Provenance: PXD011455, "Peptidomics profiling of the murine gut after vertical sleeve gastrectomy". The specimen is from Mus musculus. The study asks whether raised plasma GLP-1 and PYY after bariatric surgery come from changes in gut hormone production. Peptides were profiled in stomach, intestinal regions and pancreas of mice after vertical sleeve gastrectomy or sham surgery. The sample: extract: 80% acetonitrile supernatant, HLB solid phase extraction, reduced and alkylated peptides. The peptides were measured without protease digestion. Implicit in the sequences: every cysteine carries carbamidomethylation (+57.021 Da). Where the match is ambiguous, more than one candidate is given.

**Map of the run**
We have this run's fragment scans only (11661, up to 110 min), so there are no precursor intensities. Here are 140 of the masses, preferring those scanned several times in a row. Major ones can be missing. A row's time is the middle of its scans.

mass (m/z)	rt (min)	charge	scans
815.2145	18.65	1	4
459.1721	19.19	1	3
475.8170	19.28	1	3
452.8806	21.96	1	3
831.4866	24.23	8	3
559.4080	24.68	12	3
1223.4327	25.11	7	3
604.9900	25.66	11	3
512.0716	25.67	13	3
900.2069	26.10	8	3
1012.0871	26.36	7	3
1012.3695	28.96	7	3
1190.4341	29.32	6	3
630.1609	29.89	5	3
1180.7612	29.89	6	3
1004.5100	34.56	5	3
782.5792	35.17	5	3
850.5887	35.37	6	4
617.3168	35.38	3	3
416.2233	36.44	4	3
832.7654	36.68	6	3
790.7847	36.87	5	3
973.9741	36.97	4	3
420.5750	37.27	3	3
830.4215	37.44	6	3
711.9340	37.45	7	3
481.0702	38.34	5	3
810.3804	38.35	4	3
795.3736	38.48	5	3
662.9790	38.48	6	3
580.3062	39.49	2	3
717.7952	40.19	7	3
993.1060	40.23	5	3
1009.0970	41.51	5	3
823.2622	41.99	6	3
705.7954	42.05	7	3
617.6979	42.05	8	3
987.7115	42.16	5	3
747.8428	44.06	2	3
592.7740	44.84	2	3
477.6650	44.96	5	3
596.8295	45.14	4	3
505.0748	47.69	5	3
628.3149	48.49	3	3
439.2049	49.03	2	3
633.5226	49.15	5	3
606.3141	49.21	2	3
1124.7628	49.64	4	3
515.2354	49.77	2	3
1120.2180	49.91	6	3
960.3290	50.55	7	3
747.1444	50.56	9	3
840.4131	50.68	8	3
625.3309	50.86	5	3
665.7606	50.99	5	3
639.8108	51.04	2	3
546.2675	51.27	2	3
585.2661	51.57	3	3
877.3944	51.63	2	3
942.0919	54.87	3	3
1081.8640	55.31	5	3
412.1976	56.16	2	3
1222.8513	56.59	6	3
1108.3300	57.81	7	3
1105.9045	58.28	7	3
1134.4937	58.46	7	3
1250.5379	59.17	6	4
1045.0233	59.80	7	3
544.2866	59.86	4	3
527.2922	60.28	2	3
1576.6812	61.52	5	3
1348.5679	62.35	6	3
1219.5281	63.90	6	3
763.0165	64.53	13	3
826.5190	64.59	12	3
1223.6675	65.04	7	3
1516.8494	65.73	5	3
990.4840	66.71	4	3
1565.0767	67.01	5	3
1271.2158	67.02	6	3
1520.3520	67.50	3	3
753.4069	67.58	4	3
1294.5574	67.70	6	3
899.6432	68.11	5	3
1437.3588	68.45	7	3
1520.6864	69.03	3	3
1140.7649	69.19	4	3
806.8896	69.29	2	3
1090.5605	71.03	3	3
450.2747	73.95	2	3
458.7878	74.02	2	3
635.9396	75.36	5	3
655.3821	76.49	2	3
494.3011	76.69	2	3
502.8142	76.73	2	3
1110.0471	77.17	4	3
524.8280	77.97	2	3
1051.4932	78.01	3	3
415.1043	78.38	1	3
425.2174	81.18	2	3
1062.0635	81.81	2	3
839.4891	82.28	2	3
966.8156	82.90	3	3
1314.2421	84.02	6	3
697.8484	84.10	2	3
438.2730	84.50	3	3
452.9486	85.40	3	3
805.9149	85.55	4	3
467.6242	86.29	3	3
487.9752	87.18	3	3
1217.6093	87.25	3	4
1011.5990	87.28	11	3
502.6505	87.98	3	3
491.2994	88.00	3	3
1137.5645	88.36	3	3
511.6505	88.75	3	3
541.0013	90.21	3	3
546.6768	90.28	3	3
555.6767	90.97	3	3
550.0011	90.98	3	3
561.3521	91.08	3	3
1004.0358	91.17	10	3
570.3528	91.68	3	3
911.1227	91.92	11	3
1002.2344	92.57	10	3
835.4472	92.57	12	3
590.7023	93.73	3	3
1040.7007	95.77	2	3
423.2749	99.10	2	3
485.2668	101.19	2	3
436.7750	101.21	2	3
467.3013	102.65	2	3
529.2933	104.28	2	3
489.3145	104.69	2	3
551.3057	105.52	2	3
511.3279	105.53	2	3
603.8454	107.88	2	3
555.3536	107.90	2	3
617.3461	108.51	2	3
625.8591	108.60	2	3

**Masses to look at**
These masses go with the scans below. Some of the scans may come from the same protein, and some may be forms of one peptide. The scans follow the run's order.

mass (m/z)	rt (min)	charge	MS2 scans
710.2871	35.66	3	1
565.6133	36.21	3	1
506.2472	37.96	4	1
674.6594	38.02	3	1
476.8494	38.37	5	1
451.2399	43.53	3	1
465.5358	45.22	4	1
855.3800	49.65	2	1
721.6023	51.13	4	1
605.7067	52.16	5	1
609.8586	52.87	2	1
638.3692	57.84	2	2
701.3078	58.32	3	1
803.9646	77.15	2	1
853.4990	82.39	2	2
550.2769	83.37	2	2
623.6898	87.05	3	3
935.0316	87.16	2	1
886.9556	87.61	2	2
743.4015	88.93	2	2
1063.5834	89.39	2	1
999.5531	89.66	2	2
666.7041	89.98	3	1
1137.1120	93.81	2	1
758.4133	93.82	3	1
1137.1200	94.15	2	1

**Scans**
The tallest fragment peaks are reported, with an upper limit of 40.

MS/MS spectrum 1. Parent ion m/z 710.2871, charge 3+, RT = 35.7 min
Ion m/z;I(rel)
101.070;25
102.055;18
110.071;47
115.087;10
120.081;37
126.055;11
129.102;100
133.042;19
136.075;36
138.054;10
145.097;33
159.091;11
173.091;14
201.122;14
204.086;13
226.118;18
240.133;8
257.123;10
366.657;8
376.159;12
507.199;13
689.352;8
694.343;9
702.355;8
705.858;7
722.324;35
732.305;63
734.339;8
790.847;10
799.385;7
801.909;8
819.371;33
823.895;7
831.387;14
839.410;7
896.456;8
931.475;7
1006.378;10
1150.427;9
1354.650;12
ID: TANKCFPCGSGGCPQMGHY [90%]
Protein: Pancreatic triacylglycerol lipase (Pnlip, Q6P8U6)
Identified fragments: 101.070 -> Imm-Q, 110.071 -> Imm-H, 120.081 -> Imm-F, 133.042 -> Imm-C(cam), 136.075 -> Imm-Y, 145.097 -> a2, 173.091 -> b2, 226.118 -> internal-PQ, 366.657 -> y6^2, 376.159 -> y3, 507.199 -> y4, 722.324 -> b6, 732.305 -> y6, 819.371 -> b7, 1006.378 -> y9, 1150.427 -> y11

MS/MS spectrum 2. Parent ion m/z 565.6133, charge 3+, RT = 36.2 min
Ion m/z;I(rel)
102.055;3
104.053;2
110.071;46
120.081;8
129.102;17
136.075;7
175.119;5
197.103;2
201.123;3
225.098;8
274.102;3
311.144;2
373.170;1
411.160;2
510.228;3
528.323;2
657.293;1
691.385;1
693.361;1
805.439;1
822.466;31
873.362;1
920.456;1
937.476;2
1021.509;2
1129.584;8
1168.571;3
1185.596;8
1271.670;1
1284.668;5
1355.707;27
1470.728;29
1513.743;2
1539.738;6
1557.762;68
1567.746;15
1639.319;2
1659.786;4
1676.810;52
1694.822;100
ID: HSDAVFTDNYTRLR [99%]
Protein: VIP peptides (Vip, P32648)
Identified fragments: 110.071 -> Imm-H, 120.081 -> Imm-F, 136.075 -> Imm-Y, 175.119 -> y1, 197.103 -> a2, 225.098 -> b2, 274.102 -> internal-SDA, 373.170 -> internal-SDAV, 411.160 -> b4, 510.228 -> b5, 528.323 -> y4-NH3, 657.293 -> b6, 691.385 -> y5-NH3, 805.439 -> y6-NH3, 822.466 -> y6, 873.362 -> b8, 920.456 -> y7-NH3, 937.476 -> y7, 1021.509 -> y8-NH3, 1168.571 -> y9-NH3, 1185.596 -> y9, 1284.668 -> y10, 1355.707 -> y11, 1470.728 -> y12, 1539.738 -> y13-H2O, 1557.762 -> y13, 1694.822 -> parent

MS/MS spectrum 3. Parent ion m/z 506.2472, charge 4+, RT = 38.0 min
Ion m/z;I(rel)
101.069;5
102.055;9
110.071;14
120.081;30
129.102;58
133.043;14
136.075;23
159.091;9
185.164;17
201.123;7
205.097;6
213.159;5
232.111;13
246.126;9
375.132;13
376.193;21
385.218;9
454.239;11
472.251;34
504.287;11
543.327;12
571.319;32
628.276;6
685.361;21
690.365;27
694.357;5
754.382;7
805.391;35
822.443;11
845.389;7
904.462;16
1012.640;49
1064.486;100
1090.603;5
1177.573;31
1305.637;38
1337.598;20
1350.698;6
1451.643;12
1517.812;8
ID: RVESVNCICVDWKGGSR [99%]
Protein: Pancreatic triacylglycerol lipase (Pnlip, Q6P8U6)
Identified fragments: 102.055 -> Imm-E, 120.081 -> b2-NH3^2, 133.043 -> Imm-C(cam), 159.091 -> Imm-W, 375.132 -> internal-CVD, 376.193 -> y4, 385.218 -> b3, 454.239 -> b4-H2O, 472.251 -> b4, 504.287 -> y5, 543.327 -> a5, 571.319 -> b5, 685.361 -> b6, 690.365 -> y6, 805.391 -> y7, 845.389 -> b7, 904.462 -> y8, 1064.486 -> y9, 1177.573 -> y10, 1337.598 -> y11, 1451.643 -> y12

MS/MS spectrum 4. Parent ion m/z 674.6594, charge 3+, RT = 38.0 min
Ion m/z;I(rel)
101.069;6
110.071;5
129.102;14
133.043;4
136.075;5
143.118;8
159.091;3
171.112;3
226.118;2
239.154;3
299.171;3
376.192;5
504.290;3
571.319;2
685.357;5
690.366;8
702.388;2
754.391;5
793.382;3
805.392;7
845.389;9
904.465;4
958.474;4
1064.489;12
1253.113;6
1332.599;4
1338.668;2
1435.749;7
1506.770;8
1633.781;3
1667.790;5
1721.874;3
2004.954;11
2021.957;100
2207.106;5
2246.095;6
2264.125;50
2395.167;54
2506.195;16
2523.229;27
The same neutral mass as scan 3, at another charge and at about the same time. The peaks in common include that scan's b6, b7, y4, y5, y6, y7, y8 and y9.
ID: RVESVNCICVDWKGGSR [99%]
Protein: Pancreatic triacylglycerol lipase (Pnlip, Q6P8U6)
Identified fragments: 133.043 -> Imm-C(cam), 159.091 -> Imm-W, 376.192 -> y4, 504.290 -> y5, 571.319 -> b5, 685.357 -> b6, 690.366 -> y6, 805.392 -> y7, 845.389 -> b7, 904.465 -> y8, 958.474 -> b8, 1064.489 -> y9, 1332.599 -> b11, 2021.957 -> parent

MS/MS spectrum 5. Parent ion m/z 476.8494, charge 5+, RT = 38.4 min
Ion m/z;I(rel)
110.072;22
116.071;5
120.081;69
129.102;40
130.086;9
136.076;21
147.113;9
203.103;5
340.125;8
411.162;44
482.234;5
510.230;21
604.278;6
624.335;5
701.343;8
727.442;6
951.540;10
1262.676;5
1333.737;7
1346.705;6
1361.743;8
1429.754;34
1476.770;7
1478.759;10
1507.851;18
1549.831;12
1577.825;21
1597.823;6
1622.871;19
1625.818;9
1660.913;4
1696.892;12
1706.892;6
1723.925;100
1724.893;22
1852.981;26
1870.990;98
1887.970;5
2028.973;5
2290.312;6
Relative to scan 2, the neutral mass is about 685.39 Da heavier. Recurring here: that scan's b4 and b5. Shifted by that mass: scan 2's y6 to 1507.851 (y12 here), y7 to 1622.871 (y13 here), y9 to 1870.990 (y15 here).
ID: HSDAVFTDNYTRLRKQMAVK [90%]
Protein: VIP peptides (Vip, P32648)
Identified fragments: 110.072 -> Imm-H, 120.081 -> Imm-F, 129.102 -> y1-H2O, 130.086 -> y1-NH3, 136.076 -> Imm-Y, 147.113 -> y1, 340.125 -> b3, 411.162 -> b4, 482.234 -> a5, 510.230 -> b5, 624.335 -> y15^3, 1507.851 -> y12, 1622.871 -> y13, 1706.892 -> y14-NH3, 1723.925 -> y14, 1852.981 -> y15-H2O, 1870.990 -> y15

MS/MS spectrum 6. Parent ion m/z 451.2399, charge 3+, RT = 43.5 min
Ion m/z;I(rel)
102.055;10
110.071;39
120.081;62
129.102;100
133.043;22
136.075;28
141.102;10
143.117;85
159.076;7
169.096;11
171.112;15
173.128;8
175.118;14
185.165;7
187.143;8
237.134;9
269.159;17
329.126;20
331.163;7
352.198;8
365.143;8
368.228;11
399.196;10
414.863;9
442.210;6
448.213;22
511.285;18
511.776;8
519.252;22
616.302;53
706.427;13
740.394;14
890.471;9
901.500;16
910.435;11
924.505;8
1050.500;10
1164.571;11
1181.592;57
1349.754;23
ID: GICPAIKEDVHL [99%]
Protein: ABPA2 (Scgb1b2, O35176)
Identified fragments: 102.055 -> Imm-E, 110.071 -> Imm-H, 133.043 -> Imm-C(cam), 143.117 -> a2, 171.112 -> b2, 269.159 -> y2, 329.126 -> internal-CPA, 368.228 -> y3, 442.210 -> internal-ICPA, 511.285 -> y9^2, 740.394 -> y6, 924.505 -> y8, 1164.571 -> y10-NH3, 1181.592 -> y10

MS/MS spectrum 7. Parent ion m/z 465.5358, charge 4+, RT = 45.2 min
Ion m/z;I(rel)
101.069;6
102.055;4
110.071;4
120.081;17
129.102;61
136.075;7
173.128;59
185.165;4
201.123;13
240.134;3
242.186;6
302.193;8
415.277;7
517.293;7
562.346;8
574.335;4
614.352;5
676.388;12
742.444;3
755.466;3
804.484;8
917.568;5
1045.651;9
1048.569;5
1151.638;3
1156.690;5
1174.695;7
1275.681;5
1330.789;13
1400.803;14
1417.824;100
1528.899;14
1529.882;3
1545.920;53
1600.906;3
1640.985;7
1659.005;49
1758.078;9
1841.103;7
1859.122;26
ID: TVIKSGVEKLKNFLQR-(-0.98) [99%]
Protein: Mucin-like protein 2 (Mucl2, P02815)
Identified fragments: 101.069 -> Imm-Q, 102.055 -> Imm-E, 120.081 -> Imm-F, 173.128 -> a2, 201.123 -> b2, 242.186 -> internal-IK, 302.193 -> y2, 415.277 -> y3, 562.346 -> y4, 676.388 -> y5, 804.484 -> y6, 917.568 -> y7, 1156.690 -> y9-H2O, 1174.695 -> y9, 1330.789 -> y11, 1400.803 -> y12-NH3, 1417.824 -> y12, 1528.899 -> y13-NH3, 1545.920 -> y13, 1640.985 -> y14-H2O, 1659.005 -> y14, 1758.078 -> y15, 1859.122 -> parent

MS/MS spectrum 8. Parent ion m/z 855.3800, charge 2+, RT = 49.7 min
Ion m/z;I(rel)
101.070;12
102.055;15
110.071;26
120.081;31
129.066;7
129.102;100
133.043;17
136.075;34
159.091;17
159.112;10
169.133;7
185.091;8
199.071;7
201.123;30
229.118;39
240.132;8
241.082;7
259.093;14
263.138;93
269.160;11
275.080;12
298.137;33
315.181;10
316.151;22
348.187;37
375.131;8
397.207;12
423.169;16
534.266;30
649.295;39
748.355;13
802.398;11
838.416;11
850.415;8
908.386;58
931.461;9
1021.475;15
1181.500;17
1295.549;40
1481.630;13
ID: VESVNCICVDWKGGS [90%]
Protein: Pancreatic triacylglycerol lipase (Pnlip, Q6P8U6)
Identified fragments: 102.055 -> Imm-E, 133.043 -> Imm-C(cam), 159.091 -> Imm-W, 201.123 -> a2, 229.118 -> b2, 275.080 -> internal-NC, 298.137 -> b3-H2O, 315.181 -> internal-WK, 316.151 -> b3, 348.187 -> y4, 375.131 -> internal-CVD, 397.207 -> b4-H2O, 534.266 -> y5, 649.295 -> y6, 748.355 -> y7, 908.386 -> y8, 1021.475 -> y9, 1181.500 -> y10, 1295.549 -> y11, 1481.630 -> y13

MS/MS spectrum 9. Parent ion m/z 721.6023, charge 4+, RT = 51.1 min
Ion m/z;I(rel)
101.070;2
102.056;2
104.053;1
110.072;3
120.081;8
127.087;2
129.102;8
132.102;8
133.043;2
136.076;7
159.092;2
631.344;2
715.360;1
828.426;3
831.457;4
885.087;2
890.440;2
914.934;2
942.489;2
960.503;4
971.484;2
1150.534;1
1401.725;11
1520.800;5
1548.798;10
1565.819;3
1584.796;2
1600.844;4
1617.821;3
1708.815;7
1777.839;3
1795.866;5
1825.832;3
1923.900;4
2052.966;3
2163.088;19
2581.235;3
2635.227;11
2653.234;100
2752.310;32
ID: ITVERNDGRVFNFCSQETVREDVL [90%]
Protein: Pancreatic triacylglycerol lipase (Pnlip, Q6P8U6)
Identified fragments: 101.070 -> Imm-Q, 102.056 -> Imm-E, 120.081 -> Imm-F, 132.102 -> y1, 133.043 -> Imm-C(cam), 631.344 -> y5, 828.426 -> b7, 831.457 -> y7, 885.087 -> b22^3, 890.440 -> y22^3, 942.489 -> y8-H2O, 960.503 -> y8, 1401.725 -> b12, 1520.800 -> a13, 1548.798 -> b13, 1708.815 -> b14, 1777.839 -> b15-H2O, 1795.866 -> b15, 1825.832 -> y15-NH3, 1923.900 -> b16, 2052.966 -> b17, 2635.227 -> b22-H2O, 2653.234 -> b22, 2752.310 -> b23

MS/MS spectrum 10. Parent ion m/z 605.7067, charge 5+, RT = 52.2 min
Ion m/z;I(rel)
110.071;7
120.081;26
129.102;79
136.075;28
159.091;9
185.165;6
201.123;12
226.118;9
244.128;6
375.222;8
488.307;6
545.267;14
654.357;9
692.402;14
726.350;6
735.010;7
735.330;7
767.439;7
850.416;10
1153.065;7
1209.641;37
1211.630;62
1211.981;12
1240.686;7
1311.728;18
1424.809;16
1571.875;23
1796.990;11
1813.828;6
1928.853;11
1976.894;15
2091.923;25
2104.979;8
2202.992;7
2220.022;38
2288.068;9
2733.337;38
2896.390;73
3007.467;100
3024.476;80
ID: KYGLNMCRQCFRQYAKDIGFIKLD [90%]
Protein: Small ribosomal subunit protein uS14 (Rps29, P62274)
Identified fragments: 120.081 -> Imm-F, 136.075 -> Imm-Y, 375.222 -> y3, 488.307 -> y4, 692.402 -> y6, 1976.894 -> b15, 2104.979 -> b16, 2202.992 -> b17-NH3, 2220.022 -> b17, 2733.337 -> y22, 2896.390 -> y23, 3024.476 -> parent

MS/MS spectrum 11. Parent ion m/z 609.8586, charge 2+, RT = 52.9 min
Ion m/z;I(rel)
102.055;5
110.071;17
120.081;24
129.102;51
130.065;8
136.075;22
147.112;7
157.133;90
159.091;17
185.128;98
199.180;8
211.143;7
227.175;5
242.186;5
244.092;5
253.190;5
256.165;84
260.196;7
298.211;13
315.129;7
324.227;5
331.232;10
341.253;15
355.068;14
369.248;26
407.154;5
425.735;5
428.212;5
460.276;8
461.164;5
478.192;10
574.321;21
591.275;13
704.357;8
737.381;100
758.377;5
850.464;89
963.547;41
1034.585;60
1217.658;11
ID: ALALIYNEALK [99%]
Protein: Protein S100-A6 (S100a6, P14069)
Identified fragments: 102.055 -> Imm-E, 129.102 -> y1-H2O, 136.075 -> Imm-Y, 147.112 -> y1, 157.133 -> a2, 185.128 -> b2, 199.180 -> internal-LI-CO, 227.175 -> internal-LI, 242.186 -> y2-H2O, 244.092 -> internal-NE, 256.165 -> b3, 260.196 -> y2, 298.211 -> internal-LAL, 315.129 -> internal-NEA, 331.232 -> y3, 341.253 -> a4, 369.248 -> b4, 407.154 -> internal-YNE, 425.735 -> y7^2, 428.212 -> internal-NEAL, 460.276 -> y4, 478.192 -> internal-YNEA, 574.321 -> y5, 737.381 -> y6, 850.464 -> y7, 963.547 -> y8, 1034.585 -> y9

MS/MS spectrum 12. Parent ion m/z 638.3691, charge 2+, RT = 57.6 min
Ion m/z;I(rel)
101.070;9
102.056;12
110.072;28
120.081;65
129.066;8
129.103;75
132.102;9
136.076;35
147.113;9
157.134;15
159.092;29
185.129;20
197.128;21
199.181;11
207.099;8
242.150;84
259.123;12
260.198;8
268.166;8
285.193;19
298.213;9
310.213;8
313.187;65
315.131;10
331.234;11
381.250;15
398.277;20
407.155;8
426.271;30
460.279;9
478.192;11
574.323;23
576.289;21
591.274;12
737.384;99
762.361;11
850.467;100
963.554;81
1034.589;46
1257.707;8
Against scan 11, this peptide measures about 57.02 Da heavier. Shared peaks include scan 11's y2, y3, y4, y5, y6, y7, y8 and y9. Shifted by that mass: scan 11's b2 to 242.150 (b3 here), b3 to 313.187 (b4 here), b4 to 426.271 (b5 here).
ID: GALALIYNEALK [99%]
Protein: Protein S100-A6 (S100a6, P14069)
Identified fragments: 101.070 -> a2, 102.056 -> Imm-E, 129.066 -> b2, 129.103 -> y1-H2O, 136.076 -> Imm-Y, 147.113 -> y1, 157.134 -> internal-AL-CO, 185.129 -> internal-AL, 242.150 -> b3, 260.198 -> y2, 285.193 -> a4, 298.213 -> internal-LAL, 313.187 -> b4, 315.131 -> internal-NEA, 331.234 -> y3, 398.277 -> a5, 407.155 -> internal-YNE, 426.271 -> b5, 460.279 -> y4, 478.192 -> internal-YNEA, 574.323 -> y5, 737.384 -> y6, 850.467 -> y7, 963.554 -> y8, 1034.589 -> y9

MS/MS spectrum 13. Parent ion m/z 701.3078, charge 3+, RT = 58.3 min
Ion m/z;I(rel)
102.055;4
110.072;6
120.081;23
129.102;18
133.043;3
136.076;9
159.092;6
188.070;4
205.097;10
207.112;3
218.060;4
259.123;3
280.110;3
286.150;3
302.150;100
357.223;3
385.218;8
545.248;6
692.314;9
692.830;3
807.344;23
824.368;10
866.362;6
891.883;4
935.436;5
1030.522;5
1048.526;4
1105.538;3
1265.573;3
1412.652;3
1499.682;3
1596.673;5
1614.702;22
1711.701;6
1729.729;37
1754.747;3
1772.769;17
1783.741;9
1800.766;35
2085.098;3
ID: REVCFDKLGCFSDDAPW [99%]
Protein: Pancreatic triacylglycerol lipase (Pnlip, Q6P8U6)
Identified fragments: 102.055 -> Imm-E, 120.081 -> Imm-F, 133.043 -> Imm-C(cam), 159.092 -> Imm-W, 205.097 -> y1, 218.060 -> internal-GC, 286.150 -> b2, 302.150 -> y2, 357.223 -> a3, 385.218 -> b3, 545.248 -> b4, 692.314 -> b5, 807.344 -> b6, 891.883 -> b15-H2O^2, 935.436 -> b7, 1030.522 -> b8-H2O, 1048.526 -> b8, 1105.538 -> b9, 1265.573 -> b10, 1412.652 -> b11, 1499.682 -> b12, 1596.673 -> b13-H2O, 1614.702 -> b13, 1711.701 -> b14-H2O, 1729.729 -> b14, 1772.769 -> a15, 1783.741 -> b15-NH3, 1800.766 -> b15

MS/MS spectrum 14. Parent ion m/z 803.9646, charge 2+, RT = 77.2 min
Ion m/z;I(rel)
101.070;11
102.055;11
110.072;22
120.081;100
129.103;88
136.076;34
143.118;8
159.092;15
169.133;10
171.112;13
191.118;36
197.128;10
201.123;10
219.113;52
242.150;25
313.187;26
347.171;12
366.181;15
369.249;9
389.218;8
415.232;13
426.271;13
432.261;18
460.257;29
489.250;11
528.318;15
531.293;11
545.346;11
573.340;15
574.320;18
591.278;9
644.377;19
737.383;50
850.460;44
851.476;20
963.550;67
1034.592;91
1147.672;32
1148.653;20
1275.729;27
Relative to scan 12, the neutral mass is about 331.19 Da heavier. The peaks in common include scan 12's y5, y6, y7, y8 and y9. Shifted by that mass: that scan's b2 to 460.257 (b5 here), b3 to 573.340 (b6 here), b4 to 644.377 (b7 here).
ID: AFLGALALIYNEALK [99%]
Protein: Protein S100-A6 (S100a6, P14069)
Identified fragments: 102.055 -> Imm-E, 120.081 -> Imm-F, 129.103 -> y1-H2O, 136.076 -> Imm-Y, 143.118 -> internal-LG-CO, 171.112 -> internal-LG, 191.118 -> a2, 219.113 -> b2, 242.150 -> internal-LGA, 313.187 -> internal-GALA, 369.249 -> internal-ALAL, 389.218 -> b4, 432.261 -> a5, 460.257 -> b5, 545.346 -> a6, 573.340 -> b6, 574.320 -> y5, 644.377 -> b7, 737.383 -> y6, 850.460 -> y7, 963.550 -> y8, 1034.592 -> y9, 1275.729 -> y12

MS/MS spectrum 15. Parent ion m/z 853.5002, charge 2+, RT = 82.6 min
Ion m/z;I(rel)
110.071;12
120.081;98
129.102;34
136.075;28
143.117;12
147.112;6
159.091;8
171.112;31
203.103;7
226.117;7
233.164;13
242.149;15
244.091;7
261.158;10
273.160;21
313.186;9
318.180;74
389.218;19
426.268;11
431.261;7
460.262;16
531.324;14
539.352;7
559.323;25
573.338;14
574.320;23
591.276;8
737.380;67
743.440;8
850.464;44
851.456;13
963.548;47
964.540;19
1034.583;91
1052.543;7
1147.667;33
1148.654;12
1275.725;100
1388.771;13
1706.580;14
Relative to scan 14, the neutral mass is about 99.07 Da heavier. The peaks in common include scan 14's y5, y6, y7, y8, y9 and y12. Shifted by that mass: scan 14's b2 to 318.180 (b3 here), b5 to 559.323 (b6 here), b7 to 743.440 (b8 here).
ID: VAFLGALALIYNEALK [99%]
Protein: Protein S100-A6 (S100a6, P14069)
Identified fragments: 120.081 -> Imm-F, 129.102 -> y1-H2O, 136.075 -> Imm-Y, 143.117 -> a2, 147.112 -> y1, 171.112 -> b2, 233.164 -> internal-FL-CO, 242.149 -> internal-LGA, 244.091 -> internal-NE, 261.158 -> internal-FL, 313.186 -> internal-GALA, 318.180 -> b3, 389.218 -> internal-AFLG, 431.261 -> b4, 531.324 -> a6, 559.323 -> b6, 574.320 -> y5, 737.380 -> y6, 743.440 -> b8, 850.464 -> y7, 963.548 -> y8, 1034.583 -> y9, 1147.667 -> y10, 1275.725 -> y12

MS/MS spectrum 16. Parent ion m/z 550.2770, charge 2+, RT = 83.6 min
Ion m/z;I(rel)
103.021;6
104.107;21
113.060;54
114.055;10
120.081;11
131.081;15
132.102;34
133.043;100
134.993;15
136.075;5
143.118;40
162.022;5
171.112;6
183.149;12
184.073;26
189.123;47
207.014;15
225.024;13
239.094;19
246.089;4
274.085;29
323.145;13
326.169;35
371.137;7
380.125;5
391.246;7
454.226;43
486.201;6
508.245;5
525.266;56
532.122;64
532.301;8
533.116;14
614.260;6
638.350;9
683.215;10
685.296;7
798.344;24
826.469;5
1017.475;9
ID: (+42.01)-ACPLDQAIGL [99%]
Protein: Protein S100-A6 (S100a6, P14069)
Identified fragments: 114.055 -> b1, 132.102 -> y1, 133.043 -> Imm-C(cam), 171.112 -> y2-H2O, 189.123 -> y2, 246.089 -> a2, 274.085 -> b2, 371.137 -> b3, 798.344 -> b7, 826.469 -> y8

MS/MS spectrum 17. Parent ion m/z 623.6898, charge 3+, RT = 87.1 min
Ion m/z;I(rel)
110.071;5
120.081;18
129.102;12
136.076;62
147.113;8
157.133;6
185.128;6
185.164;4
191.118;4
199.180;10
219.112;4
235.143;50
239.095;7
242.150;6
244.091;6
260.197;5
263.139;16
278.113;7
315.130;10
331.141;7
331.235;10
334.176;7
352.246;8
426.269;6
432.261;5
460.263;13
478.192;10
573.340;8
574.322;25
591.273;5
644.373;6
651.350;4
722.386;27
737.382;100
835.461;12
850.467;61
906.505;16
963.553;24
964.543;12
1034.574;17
Relative to scan 15, this peptide measures about 163.06 Da heavier. Shared peaks include scan 15's y1, y5, y6, y7 and y8. Moved by the same mass: that scan's b2 to 334.176 (b3 here), b6 to 722.386 (b7 here), b8 to 906.505 (b9 here).
ID: YVAFLGALALIYNEALK [99%]
Protein: Protein S100-A6 (S100a6, P14069)
Identified fragments: 120.081 -> Imm-F, 129.102 -> y1-H2O, 136.076 -> Imm-Y, 147.113 -> y1, 157.133 -> internal-AL-CO, 185.128 -> internal-AL, 191.118 -> internal-AF-CO, 219.112 -> internal-AF, 235.143 -> a2, 242.150 -> internal-LGA, 244.091 -> internal-NE, 260.197 -> y2, 263.139 -> b2, 278.113 -> internal-YN, 315.130 -> internal-NEA, 331.235 -> y3, 334.176 -> b3, 478.192 -> internal-YNEA, 574.322 -> y5, 651.350 -> b6, 722.386 -> b7, 737.382 -> y6, 850.467 -> y7, 906.505 -> b9, 963.553 -> y8

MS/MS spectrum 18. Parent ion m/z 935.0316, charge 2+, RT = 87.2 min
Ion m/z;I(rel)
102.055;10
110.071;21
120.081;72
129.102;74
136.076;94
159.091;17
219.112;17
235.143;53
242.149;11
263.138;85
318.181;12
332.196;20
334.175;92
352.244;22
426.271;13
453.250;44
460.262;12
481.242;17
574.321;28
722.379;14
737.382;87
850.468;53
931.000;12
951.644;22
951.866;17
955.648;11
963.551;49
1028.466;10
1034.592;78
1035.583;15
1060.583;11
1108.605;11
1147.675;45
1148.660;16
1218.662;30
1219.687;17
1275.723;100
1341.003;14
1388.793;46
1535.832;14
Same neutral mass as scan 17, at another charge and at about the same time. Shared peaks include that scan's b2, b3, b7, y5, y6, y7 and y8.
ID: YVAFLGALALIYNEALK [99%]
Protein: Protein S100-A6 (S100a6, P14069)
Identified fragments: 102.055 -> Imm-E, 120.081 -> Imm-F, 129.102 -> y1-H2O, 136.076 -> Imm-Y, 219.112 -> internal-AF, 235.143 -> a2, 242.149 -> internal-LGA, 263.138 -> b2, 318.181 -> internal-VAF, 332.196 -> internal-AFL, 334.175 -> b3, 453.250 -> a4, 481.242 -> b4, 574.321 -> y5, 722.379 -> b7, 737.382 -> y6, 850.468 -> y7, 963.551 -> y8, 1034.592 -> y9, 1147.675 -> y10, 1275.723 -> y12, 1388.793 -> y13

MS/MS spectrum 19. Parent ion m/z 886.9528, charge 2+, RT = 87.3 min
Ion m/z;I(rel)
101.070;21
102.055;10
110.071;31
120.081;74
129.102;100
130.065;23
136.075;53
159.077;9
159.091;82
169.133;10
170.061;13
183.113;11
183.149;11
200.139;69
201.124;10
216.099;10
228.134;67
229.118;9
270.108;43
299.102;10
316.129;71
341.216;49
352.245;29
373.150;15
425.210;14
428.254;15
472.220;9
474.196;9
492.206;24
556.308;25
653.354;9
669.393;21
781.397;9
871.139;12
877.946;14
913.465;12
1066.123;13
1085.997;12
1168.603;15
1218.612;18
ID: NILSQIVDIDGIWEGT [90%]
Protein: Pancreatic triacylglycerol lipase (Pnlip, Q6P8U6)
Identified fragments: 101.070 -> Imm-Q, 102.055 -> y1-H2O, 159.077 -> y2-H2O, 159.091 -> Imm-W, 200.139 -> a2, 228.134 -> b2, 341.216 -> b3, 373.150 -> internal-WEG, 428.254 -> b4, 472.220 -> internal-DGIW, 474.196 -> y4-H2O, 492.206 -> y4, 556.308 -> b5, 669.393 -> b6, 877.946 -> parent-H2O^2, 1168.603 -> b11

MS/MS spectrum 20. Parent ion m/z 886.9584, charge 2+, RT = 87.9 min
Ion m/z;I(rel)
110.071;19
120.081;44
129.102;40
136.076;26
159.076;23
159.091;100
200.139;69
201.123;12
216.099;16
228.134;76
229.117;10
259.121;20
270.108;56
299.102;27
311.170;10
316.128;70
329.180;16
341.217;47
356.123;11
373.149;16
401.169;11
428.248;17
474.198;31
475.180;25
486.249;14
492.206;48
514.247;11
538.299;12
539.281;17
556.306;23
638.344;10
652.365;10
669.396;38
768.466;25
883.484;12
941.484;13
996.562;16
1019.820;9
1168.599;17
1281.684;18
The same precursor as scan 19. The peaks in common include that scan's b2, b3, b4, b5, b6, b11 and y4.
ID: NILSQIVDIDGIWEGT [99%]
Protein: Pancreatic triacylglycerol lipase (Pnlip, Q6P8U6)
Identified fragments: 159.076 -> y2-H2O, 159.091 -> Imm-W, 200.139 -> a2, 201.123 -> internal-LS, 216.099 -> internal-SQ, 228.134 -> b2, 229.117 -> internal-DI, 311.170 -> internal-LSQ-H2O, 316.128 -> internal-WE, 329.180 -> internal-LSQ, 341.217 -> b3, 373.149 -> internal-WEG, 428.248 -> b4, 474.198 -> y4-H2O, 492.206 -> y4, 538.299 -> b5-H2O, 539.281 -> b5-NH3, 556.306 -> b5, 652.365 -> b6-NH3, 669.396 -> b6, 768.466 -> b7, 883.484 -> b8, 996.562 -> b9, 1168.599 -> b11, 1281.684 -> b12

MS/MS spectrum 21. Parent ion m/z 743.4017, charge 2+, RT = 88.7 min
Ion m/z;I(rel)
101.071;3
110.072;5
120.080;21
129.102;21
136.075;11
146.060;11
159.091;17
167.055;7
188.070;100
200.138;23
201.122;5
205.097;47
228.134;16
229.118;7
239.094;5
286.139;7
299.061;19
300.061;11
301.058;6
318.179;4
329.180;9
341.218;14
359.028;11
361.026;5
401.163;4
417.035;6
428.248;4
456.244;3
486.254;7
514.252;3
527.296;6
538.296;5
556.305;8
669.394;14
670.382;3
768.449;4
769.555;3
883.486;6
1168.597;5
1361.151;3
Against scan 19, the neutral mass is about 287.10 Da lighter. Recurring here: that scan's b2, b3, b4, b5 and b6. Shifted by that mass: that scan's y4 to 205.097 (y1 here).
ID: NILSQIVDIDGIW [99%]
Protein: Pancreatic triacylglycerol lipase (Pnlip, Q6P8U6)
Identified fragments: 101.071 -> Imm-Q, 159.091 -> Imm-W, 200.138 -> a2, 205.097 -> y1, 228.134 -> b2, 286.139 -> internal-IDG, 318.179 -> y2, 329.180 -> internal-LSQ, 341.218 -> b3, 401.163 -> internal-DIDG, 428.248 -> b4, 456.244 -> internal-QIVD, 538.296 -> b5-H2O, 556.305 -> b5, 669.394 -> b6, 768.449 -> b7, 883.486 -> b8

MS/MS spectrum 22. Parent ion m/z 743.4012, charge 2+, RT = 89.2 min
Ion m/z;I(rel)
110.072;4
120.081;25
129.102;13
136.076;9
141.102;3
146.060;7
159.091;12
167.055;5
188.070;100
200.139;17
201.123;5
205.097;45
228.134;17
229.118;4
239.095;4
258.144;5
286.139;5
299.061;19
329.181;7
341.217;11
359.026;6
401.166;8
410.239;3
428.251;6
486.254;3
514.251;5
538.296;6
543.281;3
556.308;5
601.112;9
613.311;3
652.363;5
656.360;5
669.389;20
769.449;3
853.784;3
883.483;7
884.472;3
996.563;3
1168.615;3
The same precursor as scan 21. The peaks in common include scan 21's b2, b3, b4, b5, b6, b8 and y1.
ID: NILSQIVDIDGIW [99%]
Protein: Pancreatic triacylglycerol lipase (Pnlip, Q6P8U6)
Identified fragments: 159.091 -> Imm-W, 200.139 -> a2, 205.097 -> y1, 228.134 -> b2, 286.139 -> internal-IDG, 329.181 -> internal-LSQ, 341.217 -> b3, 401.166 -> internal-DIDG, 410.239 -> b4-H2O, 428.251 -> b4, 538.296 -> b5-H2O, 556.308 -> b5, 652.363 -> b6-NH3, 669.389 -> b6, 883.483 -> b8, 996.563 -> b9, 1168.615 -> b11

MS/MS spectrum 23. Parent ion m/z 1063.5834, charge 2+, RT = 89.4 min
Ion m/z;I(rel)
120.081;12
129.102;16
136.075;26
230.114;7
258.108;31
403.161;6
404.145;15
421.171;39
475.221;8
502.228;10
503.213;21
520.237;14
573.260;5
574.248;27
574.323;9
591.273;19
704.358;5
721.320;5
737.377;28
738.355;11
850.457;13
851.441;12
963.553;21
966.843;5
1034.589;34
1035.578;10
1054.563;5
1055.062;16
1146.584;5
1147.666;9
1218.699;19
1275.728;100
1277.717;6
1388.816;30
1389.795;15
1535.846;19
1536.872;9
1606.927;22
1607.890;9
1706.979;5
Relative to scan 18, this peptide measures about 257.10 Da heavier. Shared peaks include scan 18's y5, y6, y7, y8, y9, y10, y12 and y13. Moved by the same mass: scan 18's b2 to 520.237 (b4 here), b3 to 591.273 (b5 here), b4 to 738.355 (b6 here).
ID: QEYVAFLGALALIYNEALK [99%]
Protein: Protein S100-A6 (S100a6, P14069)
Identified fragments: 120.081 -> Imm-F, 129.102 -> y1-H2O, 136.075 -> Imm-Y, 230.114 -> a2, 258.108 -> b2, 403.161 -> b3-H2O, 404.145 -> b3-NH3, 421.171 -> b3, 502.228 -> b4-H2O, 503.213 -> b4-NH3, 520.237 -> b4, 573.260 -> b5-H2O, 574.248 -> b5-NH3, 574.323 -> y5, 591.273 -> b5, 721.320 -> b6-NH3, 737.377 -> y6, 738.355 -> b6, 850.457 -> y7, 851.441 -> b7, 963.553 -> y8, 1034.589 -> y9, 1054.563 -> parent-H2O^2, 1055.062 -> parent-NH3^2, 1146.584 -> b11-NH3, 1147.666 -> y10, 1218.699 -> y11, 1275.728 -> y12, 1388.816 -> y13, 1389.795 -> b13, 1606.927 -> y15

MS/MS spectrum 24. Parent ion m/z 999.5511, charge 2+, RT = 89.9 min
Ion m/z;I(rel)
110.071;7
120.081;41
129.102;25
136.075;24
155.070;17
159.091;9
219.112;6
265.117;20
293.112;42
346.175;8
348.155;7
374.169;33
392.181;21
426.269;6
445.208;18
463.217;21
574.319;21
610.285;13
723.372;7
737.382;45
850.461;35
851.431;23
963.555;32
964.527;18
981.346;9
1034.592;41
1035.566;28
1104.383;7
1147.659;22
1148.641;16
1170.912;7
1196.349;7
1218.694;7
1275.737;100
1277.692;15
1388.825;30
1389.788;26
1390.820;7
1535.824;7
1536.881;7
Against scan 23, this peptide measures about 128.06 Da lighter. Recurring here: scan 23's y6, y7, y8, y9, y10, y11, y12 and y13. Shifted by that mass: that scan's b3 to 293.112 (b2 here), b4 to 392.181 (b3 here), b5 to 463.217 (b4 here), b6 to 610.285 (b5 here), b7 to 723.372 (b6 here).
ID: EYVAFLGALALIYNEALK [99%]
Protein: Protein S100-A6 (S100a6, P14069)
Identified fragments: 120.081 -> Imm-F, 129.102 -> y1-H2O, 136.075 -> Imm-Y, 219.112 -> internal-AF, 265.117 -> a2, 293.112 -> b2, 374.169 -> b3-H2O, 392.181 -> b3, 445.208 -> b4-H2O, 463.217 -> b4, 574.319 -> y5, 610.285 -> b5, 723.372 -> b6, 737.382 -> y6, 850.461 -> y7, 851.431 -> b8, 963.555 -> y8, 964.527 -> b9, 1034.592 -> y9, 1035.566 -> b10, 1147.659 -> y10, 1148.641 -> b11, 1218.694 -> y11, 1275.737 -> y12, 1388.825 -> y13

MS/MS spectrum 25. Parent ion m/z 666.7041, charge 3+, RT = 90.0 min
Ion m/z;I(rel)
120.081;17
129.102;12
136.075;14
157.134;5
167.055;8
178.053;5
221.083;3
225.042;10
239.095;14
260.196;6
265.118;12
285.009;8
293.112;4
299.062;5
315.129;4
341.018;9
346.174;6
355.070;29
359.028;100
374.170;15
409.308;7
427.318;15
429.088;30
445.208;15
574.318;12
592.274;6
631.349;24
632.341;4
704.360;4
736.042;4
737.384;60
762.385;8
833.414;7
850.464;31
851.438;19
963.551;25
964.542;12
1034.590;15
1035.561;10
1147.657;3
The same neutral mass as scan 24, in a different charge state and at about the same time. Recurring here: scan 24's b8, b10, y5, y6, y7, y8, y9 and y10.
ID: EYVAFLGALALIYNEALK [90%]
Protein: Protein S100-A6 (S100a6, P14069)
Identified fragments: 120.081 -> Imm-F, 129.102 -> y1-H2O, 136.075 -> Imm-Y, 260.196 -> y2, 265.118 -> a2, 293.112 -> b2, 315.129 -> internal-NEA, 374.170 -> b3-H2O, 445.208 -> b4-H2O, 574.318 -> y5, 592.274 -> b5-H2O, 737.384 -> y6, 762.385 -> b7-H2O, 833.414 -> b8-H2O, 850.464 -> y7, 851.438 -> b8, 963.551 -> y8, 1034.590 -> y9, 1035.561 -> b10, 1147.657 -> y10

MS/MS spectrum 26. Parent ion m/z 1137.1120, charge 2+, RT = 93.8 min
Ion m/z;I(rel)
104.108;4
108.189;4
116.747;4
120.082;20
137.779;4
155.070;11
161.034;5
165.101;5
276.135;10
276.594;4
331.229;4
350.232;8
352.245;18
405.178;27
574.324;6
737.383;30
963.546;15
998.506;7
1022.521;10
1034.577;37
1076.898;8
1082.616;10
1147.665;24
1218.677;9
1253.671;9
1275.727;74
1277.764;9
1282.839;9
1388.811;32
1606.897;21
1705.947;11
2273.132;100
Relative to scan 23, the neutral mass is about 147.06 Da heavier. Shared peaks include that scan's y5, y6, y8, y9, y10, y12, y13 and y15. Shifted by that mass: that scan's b7 to 998.506 (b8 here).
ID: FQEYVAFLGALALIYNEALK [99%]
Protein: Protein S100-A6 (S100a6, P14069)
Identified fragments: 120.082 -> Imm-F, 276.135 -> b2, 331.229 -> y3, 405.178 -> b3, 574.324 -> y5, 737.383 -> y6, 963.546 -> y8, 998.506 -> b8, 1034.577 -> y9, 1147.665 -> y10, 1275.727 -> y12, 1388.811 -> y13, 1606.897 -> y15

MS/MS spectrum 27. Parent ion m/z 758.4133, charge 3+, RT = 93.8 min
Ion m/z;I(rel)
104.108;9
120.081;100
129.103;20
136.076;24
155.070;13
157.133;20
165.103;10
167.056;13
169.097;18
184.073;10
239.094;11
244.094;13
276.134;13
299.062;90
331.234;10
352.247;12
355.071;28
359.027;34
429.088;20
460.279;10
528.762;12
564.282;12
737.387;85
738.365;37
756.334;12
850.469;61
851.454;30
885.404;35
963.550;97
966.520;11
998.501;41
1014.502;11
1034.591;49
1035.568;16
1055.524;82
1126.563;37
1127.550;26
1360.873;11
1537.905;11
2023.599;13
Same neutral mass as scan 26, at another charge and at about the same time. The peaks in common include scan 26's b2, b8, y3, y6, y8 and y9.
ID: FQEYVAFLGALALIYNEALK [99%]
Protein: Protein S100-A6 (S100a6, P14069)
Identified fragments: 120.081 -> Imm-F, 129.103 -> y1-H2O, 136.076 -> Imm-Y, 244.094 -> internal-NE, 276.134 -> b2, 331.234 -> y3, 460.279 -> y4, 737.387 -> y6, 850.469 -> y7, 963.550 -> y8, 998.501 -> b8, 1034.591 -> y9, 1055.524 -> b9, 1126.563 -> b10

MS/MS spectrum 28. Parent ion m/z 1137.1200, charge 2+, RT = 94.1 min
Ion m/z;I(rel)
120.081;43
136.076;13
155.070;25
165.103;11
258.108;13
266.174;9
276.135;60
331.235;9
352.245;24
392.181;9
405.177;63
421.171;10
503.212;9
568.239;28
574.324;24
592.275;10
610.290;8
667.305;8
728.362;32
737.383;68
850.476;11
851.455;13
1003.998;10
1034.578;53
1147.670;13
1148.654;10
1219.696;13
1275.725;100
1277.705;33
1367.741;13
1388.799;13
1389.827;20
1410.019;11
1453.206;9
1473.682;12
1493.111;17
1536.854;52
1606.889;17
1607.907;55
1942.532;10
Same neutral mass as scan 27, in a different charge state and at about the same time. Shared peaks include that scan's b2, y3, y6, y7 and y9.
ID: FQEYVAFLGALALIYNEALK [99%]
Protein: Protein S100-A6 (S100a6, P14069)
Identified fragments: 120.081 -> Imm-F, 136.076 -> Imm-Y, 258.108 -> internal-QE, 276.135 -> b2, 331.235 -> y3, 392.181 -> internal-EYV, 405.177 -> b3, 421.171 -> internal-QEY, 568.239 -> b4, 574.324 -> y5, 667.305 -> b5, 737.383 -> y6, 850.476 -> y7, 1034.578 -> y9, 1147.670 -> y10, 1275.725 -> y12, 1388.799 -> y13, 1536.854 -> b14, 1606.889 -> y15

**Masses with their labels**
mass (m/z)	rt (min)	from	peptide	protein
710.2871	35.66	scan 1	TANKCFPCGSGGCPQMGHY	Pnlip
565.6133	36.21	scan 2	HSDAVFTDNYTRLR	Vip
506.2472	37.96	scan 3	RVESVNCICVDWKGGSR	Pnlip
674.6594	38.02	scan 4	RVESVNCICVDWKGGSR	Pnlip
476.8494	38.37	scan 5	HSDAVFTDNYTRLRKQMAVK	Vip
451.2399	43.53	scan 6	GICPAIKEDVHL	Scgb1b2
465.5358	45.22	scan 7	TVIKSGVEKLKNFLQR-(-0.98)	Mucl2
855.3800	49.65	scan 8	VESVNCICVDWKGGS	Pnlip
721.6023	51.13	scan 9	ITVERNDGRVFNFCSQETVREDVL	Pnlip
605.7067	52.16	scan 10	KYGLNMCRQCFRQYAKDIGFIKLD	Rps29
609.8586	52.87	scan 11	ALALIYNEALK	S100a6
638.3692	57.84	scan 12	GALALIYNEALK	S100a6
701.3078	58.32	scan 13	REVCFDKLGCFSDDAPW	Pnlip
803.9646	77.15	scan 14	AFLGALALIYNEALK	S100a6
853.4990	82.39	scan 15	VAFLGALALIYNEALK	S100a6
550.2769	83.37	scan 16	(+42.01)-ACPLDQAIGL	S100a6
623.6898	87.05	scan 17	YVAFLGALALIYNEALK	S100a6
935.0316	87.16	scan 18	YVAFLGALALIYNEALK	S100a6
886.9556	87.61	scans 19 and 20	NILSQIVDIDGIWEGT	Pnlip
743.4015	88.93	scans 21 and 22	NILSQIVDIDGIW	Pnlip
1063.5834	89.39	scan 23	QEYVAFLGALALIYNEALK	S100a6
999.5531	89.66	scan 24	EYVAFLGALALIYNEALK	S100a6
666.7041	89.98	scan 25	EYVAFLGALALIYNEALK	S100a6
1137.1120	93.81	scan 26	FQEYVAFLGALALIYNEALK	S100a6
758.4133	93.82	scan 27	FQEYVAFLGALALIYNEALK	S100a6
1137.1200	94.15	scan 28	FQEYVAFLGALALIYNEALK	S100a6

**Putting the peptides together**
- Scans 1, 3, 4, 8, 9, 13, 19, 20, 21 and 22: 7 peptides of Pancreatic triacylglycerol lipase (Pnlip, Q6P8U6). These scans cover residues 17-33, 112-128, 257-272, 309-327 and 436-459 of its 465 residues.
- Scans 2 and 5: 2 peptides of VIP peptides (Vip, P32648). These scans cover residues 125-144 of its 170 residues.
- Scans 11, 12, 14, 15, 16, 17, 18, 23, 24, 25, 26, 27 and 28: 9 peptides of Protein S100-A6 (S100a6, P14069). These scans cover residues 2-11 and 70-89 of its 89 residues.